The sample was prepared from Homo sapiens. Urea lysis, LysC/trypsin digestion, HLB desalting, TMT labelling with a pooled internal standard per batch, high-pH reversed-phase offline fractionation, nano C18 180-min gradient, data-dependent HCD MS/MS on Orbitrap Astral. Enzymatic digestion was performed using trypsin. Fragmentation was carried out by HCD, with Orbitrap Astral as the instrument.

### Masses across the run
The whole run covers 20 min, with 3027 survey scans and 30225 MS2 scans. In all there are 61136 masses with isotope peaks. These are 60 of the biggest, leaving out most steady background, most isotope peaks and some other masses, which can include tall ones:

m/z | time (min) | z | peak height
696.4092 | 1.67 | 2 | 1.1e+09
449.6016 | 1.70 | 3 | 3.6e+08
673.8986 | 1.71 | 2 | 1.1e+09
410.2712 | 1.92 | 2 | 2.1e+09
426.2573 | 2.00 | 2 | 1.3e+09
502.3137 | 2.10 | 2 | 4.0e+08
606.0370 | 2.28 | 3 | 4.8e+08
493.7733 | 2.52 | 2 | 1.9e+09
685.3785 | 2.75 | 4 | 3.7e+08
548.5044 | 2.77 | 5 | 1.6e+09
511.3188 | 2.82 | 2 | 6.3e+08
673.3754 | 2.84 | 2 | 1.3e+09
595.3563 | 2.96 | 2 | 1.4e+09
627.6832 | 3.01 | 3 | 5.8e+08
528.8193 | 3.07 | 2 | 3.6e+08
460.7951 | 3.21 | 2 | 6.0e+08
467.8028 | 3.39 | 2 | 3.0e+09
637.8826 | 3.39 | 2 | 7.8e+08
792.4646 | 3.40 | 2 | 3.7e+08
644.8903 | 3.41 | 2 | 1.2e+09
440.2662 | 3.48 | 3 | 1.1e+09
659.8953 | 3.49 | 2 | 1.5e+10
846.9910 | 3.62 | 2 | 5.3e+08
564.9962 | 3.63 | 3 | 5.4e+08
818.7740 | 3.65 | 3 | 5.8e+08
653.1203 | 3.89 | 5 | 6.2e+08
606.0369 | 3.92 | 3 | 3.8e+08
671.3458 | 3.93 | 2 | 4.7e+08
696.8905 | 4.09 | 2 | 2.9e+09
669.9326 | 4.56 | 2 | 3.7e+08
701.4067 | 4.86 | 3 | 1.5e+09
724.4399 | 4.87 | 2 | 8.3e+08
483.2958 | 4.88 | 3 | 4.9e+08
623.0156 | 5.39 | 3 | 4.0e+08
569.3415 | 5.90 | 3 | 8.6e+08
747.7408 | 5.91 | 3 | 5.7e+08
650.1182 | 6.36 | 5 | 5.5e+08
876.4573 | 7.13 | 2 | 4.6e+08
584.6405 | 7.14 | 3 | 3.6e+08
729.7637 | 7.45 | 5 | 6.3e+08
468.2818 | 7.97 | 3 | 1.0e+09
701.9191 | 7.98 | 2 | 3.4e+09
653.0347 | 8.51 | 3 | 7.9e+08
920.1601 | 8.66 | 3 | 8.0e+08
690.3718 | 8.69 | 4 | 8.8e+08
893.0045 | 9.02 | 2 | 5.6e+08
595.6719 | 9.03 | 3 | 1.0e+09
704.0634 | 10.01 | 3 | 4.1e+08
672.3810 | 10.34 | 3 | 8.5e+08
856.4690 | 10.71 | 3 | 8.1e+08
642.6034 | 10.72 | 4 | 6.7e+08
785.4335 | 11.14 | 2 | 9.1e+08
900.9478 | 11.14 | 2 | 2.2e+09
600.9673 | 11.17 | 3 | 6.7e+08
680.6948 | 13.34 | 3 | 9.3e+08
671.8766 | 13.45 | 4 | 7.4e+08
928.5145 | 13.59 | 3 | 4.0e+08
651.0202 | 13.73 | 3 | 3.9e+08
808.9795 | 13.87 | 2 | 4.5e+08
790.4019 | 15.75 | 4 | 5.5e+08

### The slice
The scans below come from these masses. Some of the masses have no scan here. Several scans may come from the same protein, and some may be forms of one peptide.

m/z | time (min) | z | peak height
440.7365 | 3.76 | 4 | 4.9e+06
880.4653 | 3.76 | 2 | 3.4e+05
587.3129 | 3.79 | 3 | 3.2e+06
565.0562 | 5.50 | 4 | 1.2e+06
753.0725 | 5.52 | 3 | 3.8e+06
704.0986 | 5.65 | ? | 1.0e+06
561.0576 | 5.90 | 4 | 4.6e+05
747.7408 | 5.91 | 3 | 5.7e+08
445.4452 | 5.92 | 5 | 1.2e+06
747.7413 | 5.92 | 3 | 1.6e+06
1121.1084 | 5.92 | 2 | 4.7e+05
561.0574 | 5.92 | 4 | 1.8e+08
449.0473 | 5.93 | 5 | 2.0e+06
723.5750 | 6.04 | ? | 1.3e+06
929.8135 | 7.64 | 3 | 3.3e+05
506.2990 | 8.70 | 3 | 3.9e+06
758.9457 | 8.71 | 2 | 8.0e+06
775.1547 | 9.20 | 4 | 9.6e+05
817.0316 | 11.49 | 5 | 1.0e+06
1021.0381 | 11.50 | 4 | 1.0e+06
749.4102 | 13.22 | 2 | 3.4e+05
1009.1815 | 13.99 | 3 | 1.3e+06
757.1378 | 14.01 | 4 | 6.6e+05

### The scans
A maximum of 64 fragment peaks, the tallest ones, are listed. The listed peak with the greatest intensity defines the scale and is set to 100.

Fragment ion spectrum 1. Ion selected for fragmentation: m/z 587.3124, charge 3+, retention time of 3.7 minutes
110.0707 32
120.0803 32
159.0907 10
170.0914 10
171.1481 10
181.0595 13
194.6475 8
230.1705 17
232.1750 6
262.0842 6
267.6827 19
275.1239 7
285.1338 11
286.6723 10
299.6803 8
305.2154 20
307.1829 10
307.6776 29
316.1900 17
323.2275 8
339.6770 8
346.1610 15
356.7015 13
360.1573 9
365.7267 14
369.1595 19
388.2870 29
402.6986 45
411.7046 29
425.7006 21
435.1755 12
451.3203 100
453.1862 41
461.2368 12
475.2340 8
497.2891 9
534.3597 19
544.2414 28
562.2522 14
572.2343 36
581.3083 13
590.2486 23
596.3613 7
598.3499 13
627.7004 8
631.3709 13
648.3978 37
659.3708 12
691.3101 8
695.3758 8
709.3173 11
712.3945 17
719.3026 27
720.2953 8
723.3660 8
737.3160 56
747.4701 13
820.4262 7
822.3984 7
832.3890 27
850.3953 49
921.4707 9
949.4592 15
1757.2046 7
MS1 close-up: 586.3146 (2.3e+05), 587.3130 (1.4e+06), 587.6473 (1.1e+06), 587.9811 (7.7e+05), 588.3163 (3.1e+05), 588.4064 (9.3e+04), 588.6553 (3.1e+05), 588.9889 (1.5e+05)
What each peak is: 451.3203 [y1 +K(+304.21)], 598.3499 [y2 +M(+15.99)], 299.6803 [y2++], 712.3945 [y3 +N], 356.7015 [y3++], 453.1862 [b3 +EWH], 590.2486 [b4 +H], 737.3160 [b5 +F], 369.1595 [b5++], 850.3953 [b6 +L], 425.7006 [b6++], 949.4592 [b7 +V], 475.2340 [b7++], 267.6827 [y2-CH4SO++], 648.3978 [y3-CH4SO], 695.3758 [y3-NH3], 747.4701 [y4-CH4SO], 435.1755 [b3-H2O], 572.2343 [b4-H2O], 719.3026 [b5-H2O], 360.1573 [b5-H2O++], 832.3890 [b6-H2O], 562.2522 [a4], 709.3173 [a5], 822.3984 [a6], 921.4707 [a7], 581.3083 [p-H2O+++], 262.0842 [int NM(+15.99)], 275.1239 [int HH], 285.1338 [int HF], 110.0707 [H immonium], 120.0803 [F immonium], 159.0907 [W immonium], 305.2154 [cleaved tag]
Call: EWHHFLVVNM(+15.99)K(+304.21), 0.99

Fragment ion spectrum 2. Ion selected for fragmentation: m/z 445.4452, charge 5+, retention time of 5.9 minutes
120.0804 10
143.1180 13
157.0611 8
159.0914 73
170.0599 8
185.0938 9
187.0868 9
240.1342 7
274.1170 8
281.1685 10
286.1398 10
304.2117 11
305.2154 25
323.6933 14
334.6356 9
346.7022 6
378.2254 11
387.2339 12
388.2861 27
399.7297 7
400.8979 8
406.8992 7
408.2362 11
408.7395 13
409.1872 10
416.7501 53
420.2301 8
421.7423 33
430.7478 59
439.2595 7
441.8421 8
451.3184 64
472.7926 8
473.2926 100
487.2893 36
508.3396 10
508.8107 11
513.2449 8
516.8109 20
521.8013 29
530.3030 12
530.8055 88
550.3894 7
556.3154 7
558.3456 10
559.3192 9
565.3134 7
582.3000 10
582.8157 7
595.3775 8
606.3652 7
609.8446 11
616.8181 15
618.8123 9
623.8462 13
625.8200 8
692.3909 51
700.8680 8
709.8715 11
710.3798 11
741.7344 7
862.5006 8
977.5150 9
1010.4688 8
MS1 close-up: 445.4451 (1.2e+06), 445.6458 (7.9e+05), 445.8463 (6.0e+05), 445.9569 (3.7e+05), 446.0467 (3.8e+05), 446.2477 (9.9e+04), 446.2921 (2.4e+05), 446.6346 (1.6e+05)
What each peak is: 451.3184 [y1 +K(+304.21)], 508.3396 [y2 +G], 595.3775 [y3 +S], 692.3909 [y4 +D(-18.01)], 346.7022 [y4++], 862.5006 [y6 +GL], 977.5150 [y7 +D], 582.3000 [y8++ +W], 625.8200 [y9++ +S], 387.2339 [b4++], 430.7478 [b5++ +S], 487.2893 [b6++ +I], 530.8055 [b7++ +S], 623.8462 [b8++ +W], 709.8715 [b10++ +DG], 616.8181 [y9-H2O++], 378.2254 [b4-H2O++], 421.7423 [b5-H2O++], 521.8013 [b7-H2O++], 700.8680 [b10-H2O++], 441.8421 [p-H2O^5], 741.7344 [p+++], 274.1170 [int SW], 286.1398 [int PTS], 159.0914 [W immonium], 305.2154 [cleaved tag], 710.3798 [b10++ isotope]
Call: (+304.21)-NRPTSISWDGLD(-18.01)SGK(+304.21), 0.80 / (+304.21)-NRPTSISWDGLDS(-18.01)GK(+304.21), 0.10
The doubt is over which residue is modified.

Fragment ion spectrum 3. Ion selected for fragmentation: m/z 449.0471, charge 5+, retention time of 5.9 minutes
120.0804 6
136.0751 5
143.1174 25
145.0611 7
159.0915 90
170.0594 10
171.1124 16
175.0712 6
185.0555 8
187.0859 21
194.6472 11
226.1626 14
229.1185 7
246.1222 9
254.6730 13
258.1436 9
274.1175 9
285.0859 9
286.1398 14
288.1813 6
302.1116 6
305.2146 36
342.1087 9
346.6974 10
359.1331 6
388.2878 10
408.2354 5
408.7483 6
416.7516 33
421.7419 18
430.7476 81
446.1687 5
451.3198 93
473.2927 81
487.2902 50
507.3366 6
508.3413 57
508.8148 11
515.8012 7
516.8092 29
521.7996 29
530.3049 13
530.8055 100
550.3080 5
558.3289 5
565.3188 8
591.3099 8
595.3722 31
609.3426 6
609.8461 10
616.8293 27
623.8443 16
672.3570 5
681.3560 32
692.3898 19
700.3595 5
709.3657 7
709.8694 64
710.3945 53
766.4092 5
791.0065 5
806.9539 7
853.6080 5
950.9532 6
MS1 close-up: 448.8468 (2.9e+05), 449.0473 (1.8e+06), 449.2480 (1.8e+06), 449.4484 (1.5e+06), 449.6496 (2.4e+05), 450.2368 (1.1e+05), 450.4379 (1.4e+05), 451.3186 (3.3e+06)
What each peak is: 451.3198 [y1 +K(+304.21)], 226.1626 [y1++], 508.3413 [y2 +G], 254.6730 [y2++], 595.3722 [y3 +S], 710.3945 [y4 +D], 591.3099 [y8++], 288.1813 [b2++ +(+304.21)-NR], 430.7476 [b5++ +PTS], 487.2902 [b6++ +I], 530.8055 [b7++ +S], 623.8443 [b8++ +W], 681.3560 [b9++ +D], 709.8694 [b10++ +G], 766.4092 [b11++ +L], 692.3898 [y4-H2O], 346.6974 [y4-H2O++], 558.3289 [b2-NH3], 421.7419 [b5-H2O++], 521.7996 [b7-H2O++], 672.3570 [b9-H2O++], 143.1174 [int GL-CO], 145.0611 [int SG], 171.1124 [int GL], 229.1185 [int LD], 246.1222 [int SW-CO], 274.1175 [int SW], 286.1398 [int PTS], 302.1116 [int WD], 359.1331 [int WDG], 446.1687 [int SWDG], 159.0915 [W immonium], 305.2146 [cleaved tag]
Call: (+304.21)-NRPTSISWDGLDSGK(+304.21), 0.99

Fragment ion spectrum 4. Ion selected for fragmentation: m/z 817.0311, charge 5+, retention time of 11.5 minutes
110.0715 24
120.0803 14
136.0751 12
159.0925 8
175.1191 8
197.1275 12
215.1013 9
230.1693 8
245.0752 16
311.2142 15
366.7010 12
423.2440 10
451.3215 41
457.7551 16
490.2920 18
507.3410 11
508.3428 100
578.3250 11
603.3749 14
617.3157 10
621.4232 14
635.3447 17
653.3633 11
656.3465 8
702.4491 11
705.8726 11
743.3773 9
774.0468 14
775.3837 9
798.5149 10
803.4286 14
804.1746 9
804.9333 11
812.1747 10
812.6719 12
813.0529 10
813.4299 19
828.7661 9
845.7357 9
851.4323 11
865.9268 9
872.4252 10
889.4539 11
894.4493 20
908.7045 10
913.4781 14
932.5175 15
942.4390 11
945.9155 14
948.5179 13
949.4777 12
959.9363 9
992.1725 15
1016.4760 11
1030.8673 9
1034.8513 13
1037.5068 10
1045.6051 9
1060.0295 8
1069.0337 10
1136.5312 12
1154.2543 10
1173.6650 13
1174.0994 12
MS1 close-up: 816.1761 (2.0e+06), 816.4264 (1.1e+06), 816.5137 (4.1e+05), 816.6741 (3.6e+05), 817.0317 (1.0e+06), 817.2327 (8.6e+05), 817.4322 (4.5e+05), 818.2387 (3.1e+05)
What each peak is: 451.3215 [y1 +K(+304.21)], 508.3428 [y2 +G], 621.4232 [y3 +L], 311.2142 [y3++], 578.3250 [b2 +(+304.21)-WS], 635.3447 [b3 +G], 932.5175 [b6 +PLS], 1045.6051 [b7 +L], 1173.6650 [b8 +Q], 949.4777 [b22+++], 992.1725 [b24+++ +AG], 1060.0295 [b16-NH3++], 813.4299 [p-NH3^5], 110.0715 [H immonium], 136.0751 [Y immonium], 159.0925 [W immonium]
Call: (+304.21)-WSGPLSLQEVDEQPQHPLHVTYAGAAVDELGK(+304.21) at M+1, 0.85

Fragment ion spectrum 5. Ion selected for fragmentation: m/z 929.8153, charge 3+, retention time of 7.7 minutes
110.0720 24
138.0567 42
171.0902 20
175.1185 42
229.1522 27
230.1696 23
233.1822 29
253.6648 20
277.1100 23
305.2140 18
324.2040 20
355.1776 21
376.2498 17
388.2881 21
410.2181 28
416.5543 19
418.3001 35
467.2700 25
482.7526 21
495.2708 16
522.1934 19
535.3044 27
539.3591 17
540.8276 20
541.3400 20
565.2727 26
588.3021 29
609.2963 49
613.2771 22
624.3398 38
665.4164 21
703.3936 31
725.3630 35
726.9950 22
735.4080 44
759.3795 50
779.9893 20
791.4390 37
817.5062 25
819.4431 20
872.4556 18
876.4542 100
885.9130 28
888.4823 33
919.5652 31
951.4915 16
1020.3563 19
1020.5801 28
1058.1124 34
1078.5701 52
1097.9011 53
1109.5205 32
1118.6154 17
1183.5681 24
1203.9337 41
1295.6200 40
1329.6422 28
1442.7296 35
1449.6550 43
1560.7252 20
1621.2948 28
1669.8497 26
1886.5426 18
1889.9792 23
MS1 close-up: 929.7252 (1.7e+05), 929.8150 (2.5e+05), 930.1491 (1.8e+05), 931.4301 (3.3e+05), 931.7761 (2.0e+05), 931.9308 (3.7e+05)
What each peak is: 175.1185 [y1 +R], 872.4556 [y8], 1329.6422 [y12], 1442.7296 [y13 +I], 1669.8497 [y16 +GGI], 609.2963 [b3 +(+304.21)-C(+57.02)SG], 876.4542 [b6 +PLG], 110.0720 [H immonium], 305.2140 [cleaved tag]
Call: (+304.21)-C(+57.02)SGPLGIEGGIISNQQITASSTHR, 0.90

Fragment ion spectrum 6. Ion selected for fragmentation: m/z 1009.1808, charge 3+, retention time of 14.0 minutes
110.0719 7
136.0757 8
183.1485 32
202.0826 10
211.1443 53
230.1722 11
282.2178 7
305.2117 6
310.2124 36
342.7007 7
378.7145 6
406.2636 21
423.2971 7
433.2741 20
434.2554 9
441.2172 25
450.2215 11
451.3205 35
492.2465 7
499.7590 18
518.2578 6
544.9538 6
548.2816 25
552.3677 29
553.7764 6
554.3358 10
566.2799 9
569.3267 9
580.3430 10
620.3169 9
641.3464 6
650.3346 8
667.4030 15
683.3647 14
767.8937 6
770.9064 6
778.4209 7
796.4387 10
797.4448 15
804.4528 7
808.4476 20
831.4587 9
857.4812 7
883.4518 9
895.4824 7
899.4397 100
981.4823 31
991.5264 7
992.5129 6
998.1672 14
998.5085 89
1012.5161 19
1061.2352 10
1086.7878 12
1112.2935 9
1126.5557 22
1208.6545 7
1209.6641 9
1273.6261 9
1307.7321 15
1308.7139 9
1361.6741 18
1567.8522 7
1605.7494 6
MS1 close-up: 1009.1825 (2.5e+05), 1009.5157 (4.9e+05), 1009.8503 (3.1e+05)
What each peak is: 451.3205 [y1 +K(+304.21)], 552.3677 [y2 +T], 667.4030 [y3 +D], 796.4387 [y4 +E], 1012.5161 [y6 +TD], 1126.5557 [y7 +N], 1273.6261 [y8 +F], 1605.7494 [y11 +MNS], 406.2636 [b1 +(+304.21)-T], 569.3267 [b2 +Y], 683.3647 [b3 +N], 899.4397 [b5 +TD], 998.5085 [b6 +V], 1208.6545 [b8 +PL], 1307.7321 [b9 +V], 778.4209 [y4-H2O], 981.4823 [b6-NH3], 183.1485 [int PL-CO], 202.0826 [int NS], 211.1443 [int PL], 310.2124 [int VPL], 423.2971 [int PLVL], 554.3358 [int PLVLM], 136.0757 [Y immonium], 1209.6641 [b8 isotope]
Call: (+304.21)-TYNTDVPLVLMNSFNTDEDTK(+304.21), 0.99

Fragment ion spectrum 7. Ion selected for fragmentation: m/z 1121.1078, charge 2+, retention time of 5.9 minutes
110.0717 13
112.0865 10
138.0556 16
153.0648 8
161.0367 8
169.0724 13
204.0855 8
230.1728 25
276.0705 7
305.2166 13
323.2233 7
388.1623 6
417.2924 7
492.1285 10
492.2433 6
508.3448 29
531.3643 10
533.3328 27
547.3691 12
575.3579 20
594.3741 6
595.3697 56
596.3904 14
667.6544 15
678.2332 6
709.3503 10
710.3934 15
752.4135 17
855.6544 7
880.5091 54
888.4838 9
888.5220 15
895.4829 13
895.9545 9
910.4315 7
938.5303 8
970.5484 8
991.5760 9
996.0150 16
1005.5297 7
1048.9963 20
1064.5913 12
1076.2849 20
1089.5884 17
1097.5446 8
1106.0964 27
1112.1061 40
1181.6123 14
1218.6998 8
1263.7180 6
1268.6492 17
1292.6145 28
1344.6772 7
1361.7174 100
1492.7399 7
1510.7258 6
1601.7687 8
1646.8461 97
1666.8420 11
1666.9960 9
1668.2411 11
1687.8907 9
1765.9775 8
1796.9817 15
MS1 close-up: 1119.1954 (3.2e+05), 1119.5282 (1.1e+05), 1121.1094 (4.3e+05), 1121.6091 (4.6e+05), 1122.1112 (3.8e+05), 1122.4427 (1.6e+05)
The same neutral mass as scan 3, in a different charge state and at about the same time. Recurring here: scan 3's y2, y3 and y4.
What each peak is: 508.3448 [y2 +GK(+304.21)], 595.3697 [y3 +S], 710.3934 [y4 +D], 880.5091 [y6 +GL], 1181.6123 [y8 +WD], 1268.6492 [y9 +S], 1666.8420 [y13], 575.3579 [b2 +(+304.21)-NR], 1361.7174 [b9], 1646.8461 [b12 +GLD], 895.9545 [b14++ +SG], 1344.6772 [b9-NH3], 547.3691 [a2], 1112.1061 [p-H2O++], 112.0865 [R-NH3 immonium], 305.2166 [cleaved tag]
Call: (+304.21)-NRPTSISWDGLDSGK(+304.21), 0.99

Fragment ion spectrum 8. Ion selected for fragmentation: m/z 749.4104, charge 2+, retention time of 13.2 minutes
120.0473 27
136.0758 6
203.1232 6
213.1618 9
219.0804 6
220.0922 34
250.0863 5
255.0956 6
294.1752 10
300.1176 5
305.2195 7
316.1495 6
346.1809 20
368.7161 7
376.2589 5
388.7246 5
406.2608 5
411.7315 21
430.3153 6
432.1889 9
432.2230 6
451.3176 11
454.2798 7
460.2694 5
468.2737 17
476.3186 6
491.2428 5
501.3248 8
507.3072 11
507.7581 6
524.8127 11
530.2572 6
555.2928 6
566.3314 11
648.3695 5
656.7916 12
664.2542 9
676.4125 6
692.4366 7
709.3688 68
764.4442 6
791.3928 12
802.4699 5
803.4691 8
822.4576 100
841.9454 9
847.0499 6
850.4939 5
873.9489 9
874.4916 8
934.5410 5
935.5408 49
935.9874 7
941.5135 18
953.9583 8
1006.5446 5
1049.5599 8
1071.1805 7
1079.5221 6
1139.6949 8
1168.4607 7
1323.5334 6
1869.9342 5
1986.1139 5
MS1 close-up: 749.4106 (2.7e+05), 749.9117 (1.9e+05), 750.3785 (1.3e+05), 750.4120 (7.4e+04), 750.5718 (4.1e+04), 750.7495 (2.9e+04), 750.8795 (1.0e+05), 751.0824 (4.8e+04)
What each peak is: 220.0922 [y2 +SN], 406.2608 [b1 +(+304.21)-T], 507.3072 [b2 +T], 709.3688 [b4 +SD], 822.4576 [b5 +L], 935.5408 [b6 +L], 432.1889 [y4-H2O], 316.1495 [int SDL]
Call: (+304.21)-TTSDLLLVMSN, 0.99

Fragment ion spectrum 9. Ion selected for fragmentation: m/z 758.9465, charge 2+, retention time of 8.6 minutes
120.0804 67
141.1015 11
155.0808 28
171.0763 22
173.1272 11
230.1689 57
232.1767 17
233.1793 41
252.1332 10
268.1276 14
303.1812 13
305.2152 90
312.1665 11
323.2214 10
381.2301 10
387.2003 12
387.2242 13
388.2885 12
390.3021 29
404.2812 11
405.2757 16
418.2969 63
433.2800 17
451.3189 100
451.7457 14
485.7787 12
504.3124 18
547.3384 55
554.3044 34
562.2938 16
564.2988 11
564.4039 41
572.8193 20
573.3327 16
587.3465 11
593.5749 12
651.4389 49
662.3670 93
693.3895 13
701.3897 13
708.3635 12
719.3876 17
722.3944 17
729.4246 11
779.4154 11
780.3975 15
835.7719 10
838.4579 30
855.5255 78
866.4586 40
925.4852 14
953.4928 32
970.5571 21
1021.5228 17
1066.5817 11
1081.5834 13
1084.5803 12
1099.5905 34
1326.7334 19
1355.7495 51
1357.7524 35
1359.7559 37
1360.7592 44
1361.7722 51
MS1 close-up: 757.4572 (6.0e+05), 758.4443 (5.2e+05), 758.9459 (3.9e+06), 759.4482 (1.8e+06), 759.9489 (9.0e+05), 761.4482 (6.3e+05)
What each peak is: 451.3189 [y1 +K(+304.21)], 564.4039 [y2 +L], 651.4389 [y3 +S], 855.5255 [y5 +GF], 970.5571 [y6 +D], 485.7787 [y6++], 1099.5905 [y7 +E], 418.2969 [b1 +(+304.21)-I], 547.3384 [b2 +E], 662.3670 [b3 +D], 719.3876 [b4 +G], 866.4586 [b5 +F], 953.4928 [b6 +S], 1066.5817 [b7 +L], 1081.5834 [y7-H2O], 390.3021 [a1], 838.4579 [a5], 120.0804 [F immonium], 305.2152 [cleaved tag]
Call: (+304.21)-IEDGFSLK(+304.21), 0.99

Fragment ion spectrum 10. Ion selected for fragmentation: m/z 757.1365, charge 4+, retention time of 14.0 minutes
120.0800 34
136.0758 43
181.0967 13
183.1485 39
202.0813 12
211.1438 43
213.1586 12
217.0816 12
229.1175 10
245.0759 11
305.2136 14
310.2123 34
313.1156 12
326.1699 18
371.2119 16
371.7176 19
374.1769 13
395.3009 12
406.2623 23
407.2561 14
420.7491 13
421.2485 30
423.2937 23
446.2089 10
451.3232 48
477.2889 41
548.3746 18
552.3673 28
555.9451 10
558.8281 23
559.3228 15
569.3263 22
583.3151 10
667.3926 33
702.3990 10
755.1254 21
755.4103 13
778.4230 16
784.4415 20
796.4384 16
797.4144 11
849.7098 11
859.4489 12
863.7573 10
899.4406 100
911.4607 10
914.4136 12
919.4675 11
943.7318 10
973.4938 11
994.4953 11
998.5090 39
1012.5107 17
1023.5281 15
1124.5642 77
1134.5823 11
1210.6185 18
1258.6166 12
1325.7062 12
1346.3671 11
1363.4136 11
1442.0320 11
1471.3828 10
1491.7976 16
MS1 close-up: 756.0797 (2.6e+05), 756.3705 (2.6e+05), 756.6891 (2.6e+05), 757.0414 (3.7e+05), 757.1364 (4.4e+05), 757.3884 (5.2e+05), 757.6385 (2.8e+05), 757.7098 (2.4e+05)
Same neutral mass as scan 6, at another charge and at about the same time. Recurring here: scan 6's b2, b5, b6, y1, y2, y3, y4 and y6.
What each peak is: 451.3232 [y1 +K(+304.21)], 552.3673 [y2 +T], 667.3926 [y3 +D], 796.4384 [y4 +E], 911.4607 [y5 +D], 1012.5107 [y6 +T], 406.2623 [b1 +(+304.21)-T], 569.3263 [b2 +Y], 899.4406 [b5 +NTD], 998.5090 [b6 +V], 778.4230 [y4-H2O], 994.4953 [y6-H2O], 310.2123 [int VPL], 423.2937 [int PLVL], 446.2089 [int LMNS], 120.0800 [F immonium], 136.0758 [Y immonium], 305.2136 [cleaved tag]
Call: (+304.21)-TYNTDVPLVLMNSFNTDEDTK(+304.21), 0.99

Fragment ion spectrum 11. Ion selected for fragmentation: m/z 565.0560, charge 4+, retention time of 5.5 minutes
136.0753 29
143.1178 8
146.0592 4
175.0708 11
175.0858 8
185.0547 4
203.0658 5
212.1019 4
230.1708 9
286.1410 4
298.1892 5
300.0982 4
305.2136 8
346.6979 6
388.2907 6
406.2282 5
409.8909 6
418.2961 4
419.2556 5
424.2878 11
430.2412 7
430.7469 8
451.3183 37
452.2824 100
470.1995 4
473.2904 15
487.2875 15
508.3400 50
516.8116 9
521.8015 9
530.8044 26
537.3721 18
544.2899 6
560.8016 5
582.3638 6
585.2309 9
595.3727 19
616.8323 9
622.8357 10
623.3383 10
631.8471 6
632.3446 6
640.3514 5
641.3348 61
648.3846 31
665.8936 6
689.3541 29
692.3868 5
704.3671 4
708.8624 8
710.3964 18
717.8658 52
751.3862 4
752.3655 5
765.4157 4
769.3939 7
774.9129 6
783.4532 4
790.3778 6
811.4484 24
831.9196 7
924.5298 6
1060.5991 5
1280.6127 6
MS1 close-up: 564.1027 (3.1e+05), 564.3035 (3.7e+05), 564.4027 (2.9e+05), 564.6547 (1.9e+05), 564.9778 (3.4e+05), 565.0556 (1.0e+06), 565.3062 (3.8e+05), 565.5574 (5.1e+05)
Against scan 7, this peptide measures about 15.99 Da heavier. The peaks in common include that scan's y2, y3 and y4.
What each peak is: 451.3183 [y1 +K(+304.21)], 508.3400 [y2 +G], 595.3727 [y3 +S], 298.1892 [y3++], 710.3964 [y4 +D], 419.2556 [b1 +(+304.21)-N], 430.7469 [b5++], 487.2875 [b6++ +I], 1060.5991 [b7 +S], 530.8044 [b7++], 631.8471 [b8++ +W(+15.99)], 689.3541 [b9++ +D], 717.8658 [b10++ +G], 831.9196 [b12++ +LD], 692.3868 [y4-H2O], 346.6979 [y4-H2O++], 521.8015 [b7-H2O++], 622.8357 [b8-H2O++], 708.8624 [b10-H2O++], 560.8016 [p-NH3++++], 175.0708 [int DS-CO], 185.0547 [int DS-H2O], 203.0658 [int DS], 286.1410 [int PTS], 305.2136 [cleaved tag], 623.3383 [b8-H2O++ isotope], 632.3446 [b8++ isotope]
Call: (+304.21)-NRPTSISW(+15.99)DGLDSGK(+304.21), 0.90

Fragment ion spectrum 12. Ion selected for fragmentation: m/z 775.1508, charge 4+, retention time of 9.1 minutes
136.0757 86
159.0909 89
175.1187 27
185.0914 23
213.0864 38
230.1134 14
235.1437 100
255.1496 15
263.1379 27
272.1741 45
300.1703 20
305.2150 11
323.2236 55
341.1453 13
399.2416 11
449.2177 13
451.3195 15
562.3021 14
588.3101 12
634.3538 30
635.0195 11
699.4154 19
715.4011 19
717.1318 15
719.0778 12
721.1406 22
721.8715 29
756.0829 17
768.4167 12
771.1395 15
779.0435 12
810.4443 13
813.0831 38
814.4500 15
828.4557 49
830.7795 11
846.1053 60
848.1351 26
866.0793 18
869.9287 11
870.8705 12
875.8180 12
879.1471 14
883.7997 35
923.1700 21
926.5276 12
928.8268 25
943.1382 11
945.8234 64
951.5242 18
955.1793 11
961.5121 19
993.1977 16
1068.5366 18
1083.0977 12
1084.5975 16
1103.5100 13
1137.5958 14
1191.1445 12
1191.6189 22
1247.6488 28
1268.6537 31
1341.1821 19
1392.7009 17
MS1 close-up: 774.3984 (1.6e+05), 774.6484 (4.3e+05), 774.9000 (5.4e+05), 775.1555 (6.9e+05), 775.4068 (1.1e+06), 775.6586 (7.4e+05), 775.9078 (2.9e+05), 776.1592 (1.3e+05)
What each peak is: 175.1187 [y1 +R], 699.4154 [y6], 828.4557 [y7 +E], 1103.5100 [y9 +C(+57.02)D], 768.4167 [y10++ +K(+304.21)], 951.5242 [y13++ +RPL], 1137.5958 [y16++ +EQD], 813.0831 [y17+++ +Y], 1268.6537 [y18++ +V], 846.1053 [y18+++], 883.7997 [y19+++ +L], 945.8234 [y20+++ +W], 263.1379 [b2 +YV], 449.2177 [b3 +W], 562.3021 [b4 +L], 810.4443 [y7-H2O], 235.1437 [a2], 272.1741 [int WL-CO], 300.1703 [int WL], 136.0757 [Y immonium], 159.0909 [W immonium], 305.2150 [cleaved tag]
Call: YVWLVYEQDRPLK(+304.21)C(+57.02)DEPILSNR, 0.90

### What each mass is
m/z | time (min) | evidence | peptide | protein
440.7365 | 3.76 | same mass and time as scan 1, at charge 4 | EWHHFLVVNM(+15.99)K(+304.21) | PEBP1
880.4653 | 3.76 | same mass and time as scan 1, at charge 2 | EWHHFLVVNM(+15.99)K(+304.21) | PEBP1
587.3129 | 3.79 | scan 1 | EWHHFLVVNM(+15.99)K(+304.21) | PEBP1
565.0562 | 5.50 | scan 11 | (+304.21)-NRPTSISW(+15.99)DGLDSGK(+304.21) | PEBP1
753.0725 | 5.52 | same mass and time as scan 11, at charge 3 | (+304.21)-NRPTSISW(+15.99)DGLDSGK(+304.21) | PEBP1
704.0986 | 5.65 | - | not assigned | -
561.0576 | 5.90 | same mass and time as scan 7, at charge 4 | (+304.21)-NRPTSISWDGLDSGK(+304.21) | PEBP1
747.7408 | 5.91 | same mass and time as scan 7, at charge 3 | (+304.21)-NRPTSISWDGLDSGK(+304.21) | PEBP1
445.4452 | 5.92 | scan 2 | (+304.21)-NRPTSISWDGLD(-18.01)SGK(+304.21) (site uncertain) | PEBP1
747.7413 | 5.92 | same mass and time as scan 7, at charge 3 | (+304.21)-NRPTSISWDGLDSGK(+304.21) | PEBP1
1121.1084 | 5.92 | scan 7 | (+304.21)-NRPTSISWDGLDSGK(+304.21) | PEBP1
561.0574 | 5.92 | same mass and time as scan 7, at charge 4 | (+304.21)-NRPTSISWDGLDSGK(+304.21) | PEBP1
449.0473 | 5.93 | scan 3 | (+304.21)-NRPTSISWDGLDSGK(+304.21) | PEBP1
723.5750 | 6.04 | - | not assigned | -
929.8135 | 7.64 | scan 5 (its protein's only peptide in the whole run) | (+304.21)-C(+57.02)SGPLGIEGGIISNQQITASSTHR | EDIL3 (rests on one peptide)
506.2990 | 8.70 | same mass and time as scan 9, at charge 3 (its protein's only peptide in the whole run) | (+304.21)-IEDGFSLK(+304.21) | SERPINC1 (rests on one peptide)
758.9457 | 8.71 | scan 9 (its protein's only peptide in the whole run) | (+304.21)-IEDGFSLK(+304.21) | SERPINC1 (rests on one peptide)
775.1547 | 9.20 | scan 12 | YVWLVYEQDRPLK(+304.21)C(+57.02)DEPILSNR | PEBP1
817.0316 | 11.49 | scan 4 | (+304.21)-WSGPLSLQEVDEQPQHPLHVTYAGAAVDELGK(+304.21) at M+1 | PEBP1
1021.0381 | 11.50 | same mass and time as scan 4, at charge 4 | (+304.21)-WSGPLSLQEVDEQPQHPLHVTYAGAAVDELGK(+304.21) at M+1 | PEBP1
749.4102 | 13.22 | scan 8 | (+304.21)-TTSDLLLVMSN | UGP2
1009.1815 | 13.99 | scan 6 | (+304.21)-TYNTDVPLVLMNSFNTDEDTK(+304.21) | UGP2
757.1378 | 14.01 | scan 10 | (+304.21)-TYNTDVPLVLMNSFNTDEDTK(+304.21) | UGP2

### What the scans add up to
- Scans 1, 2, 3, 4, 7, 11 and 12: 4 peptides of Phosphatidylethanolamine-binding protein 1 (PEBP1, P30086). These scans cover residues 8-39, 48-62, 83-93 and 120-141 of its 187 residues.
- Scans 6, 8 and 10: 2 peptides of UTP--glucose-1-phosphate uridylyltransferase (UGP2, Q16851). These scans cover residues 152-172 and 397-407 of its 508 residues.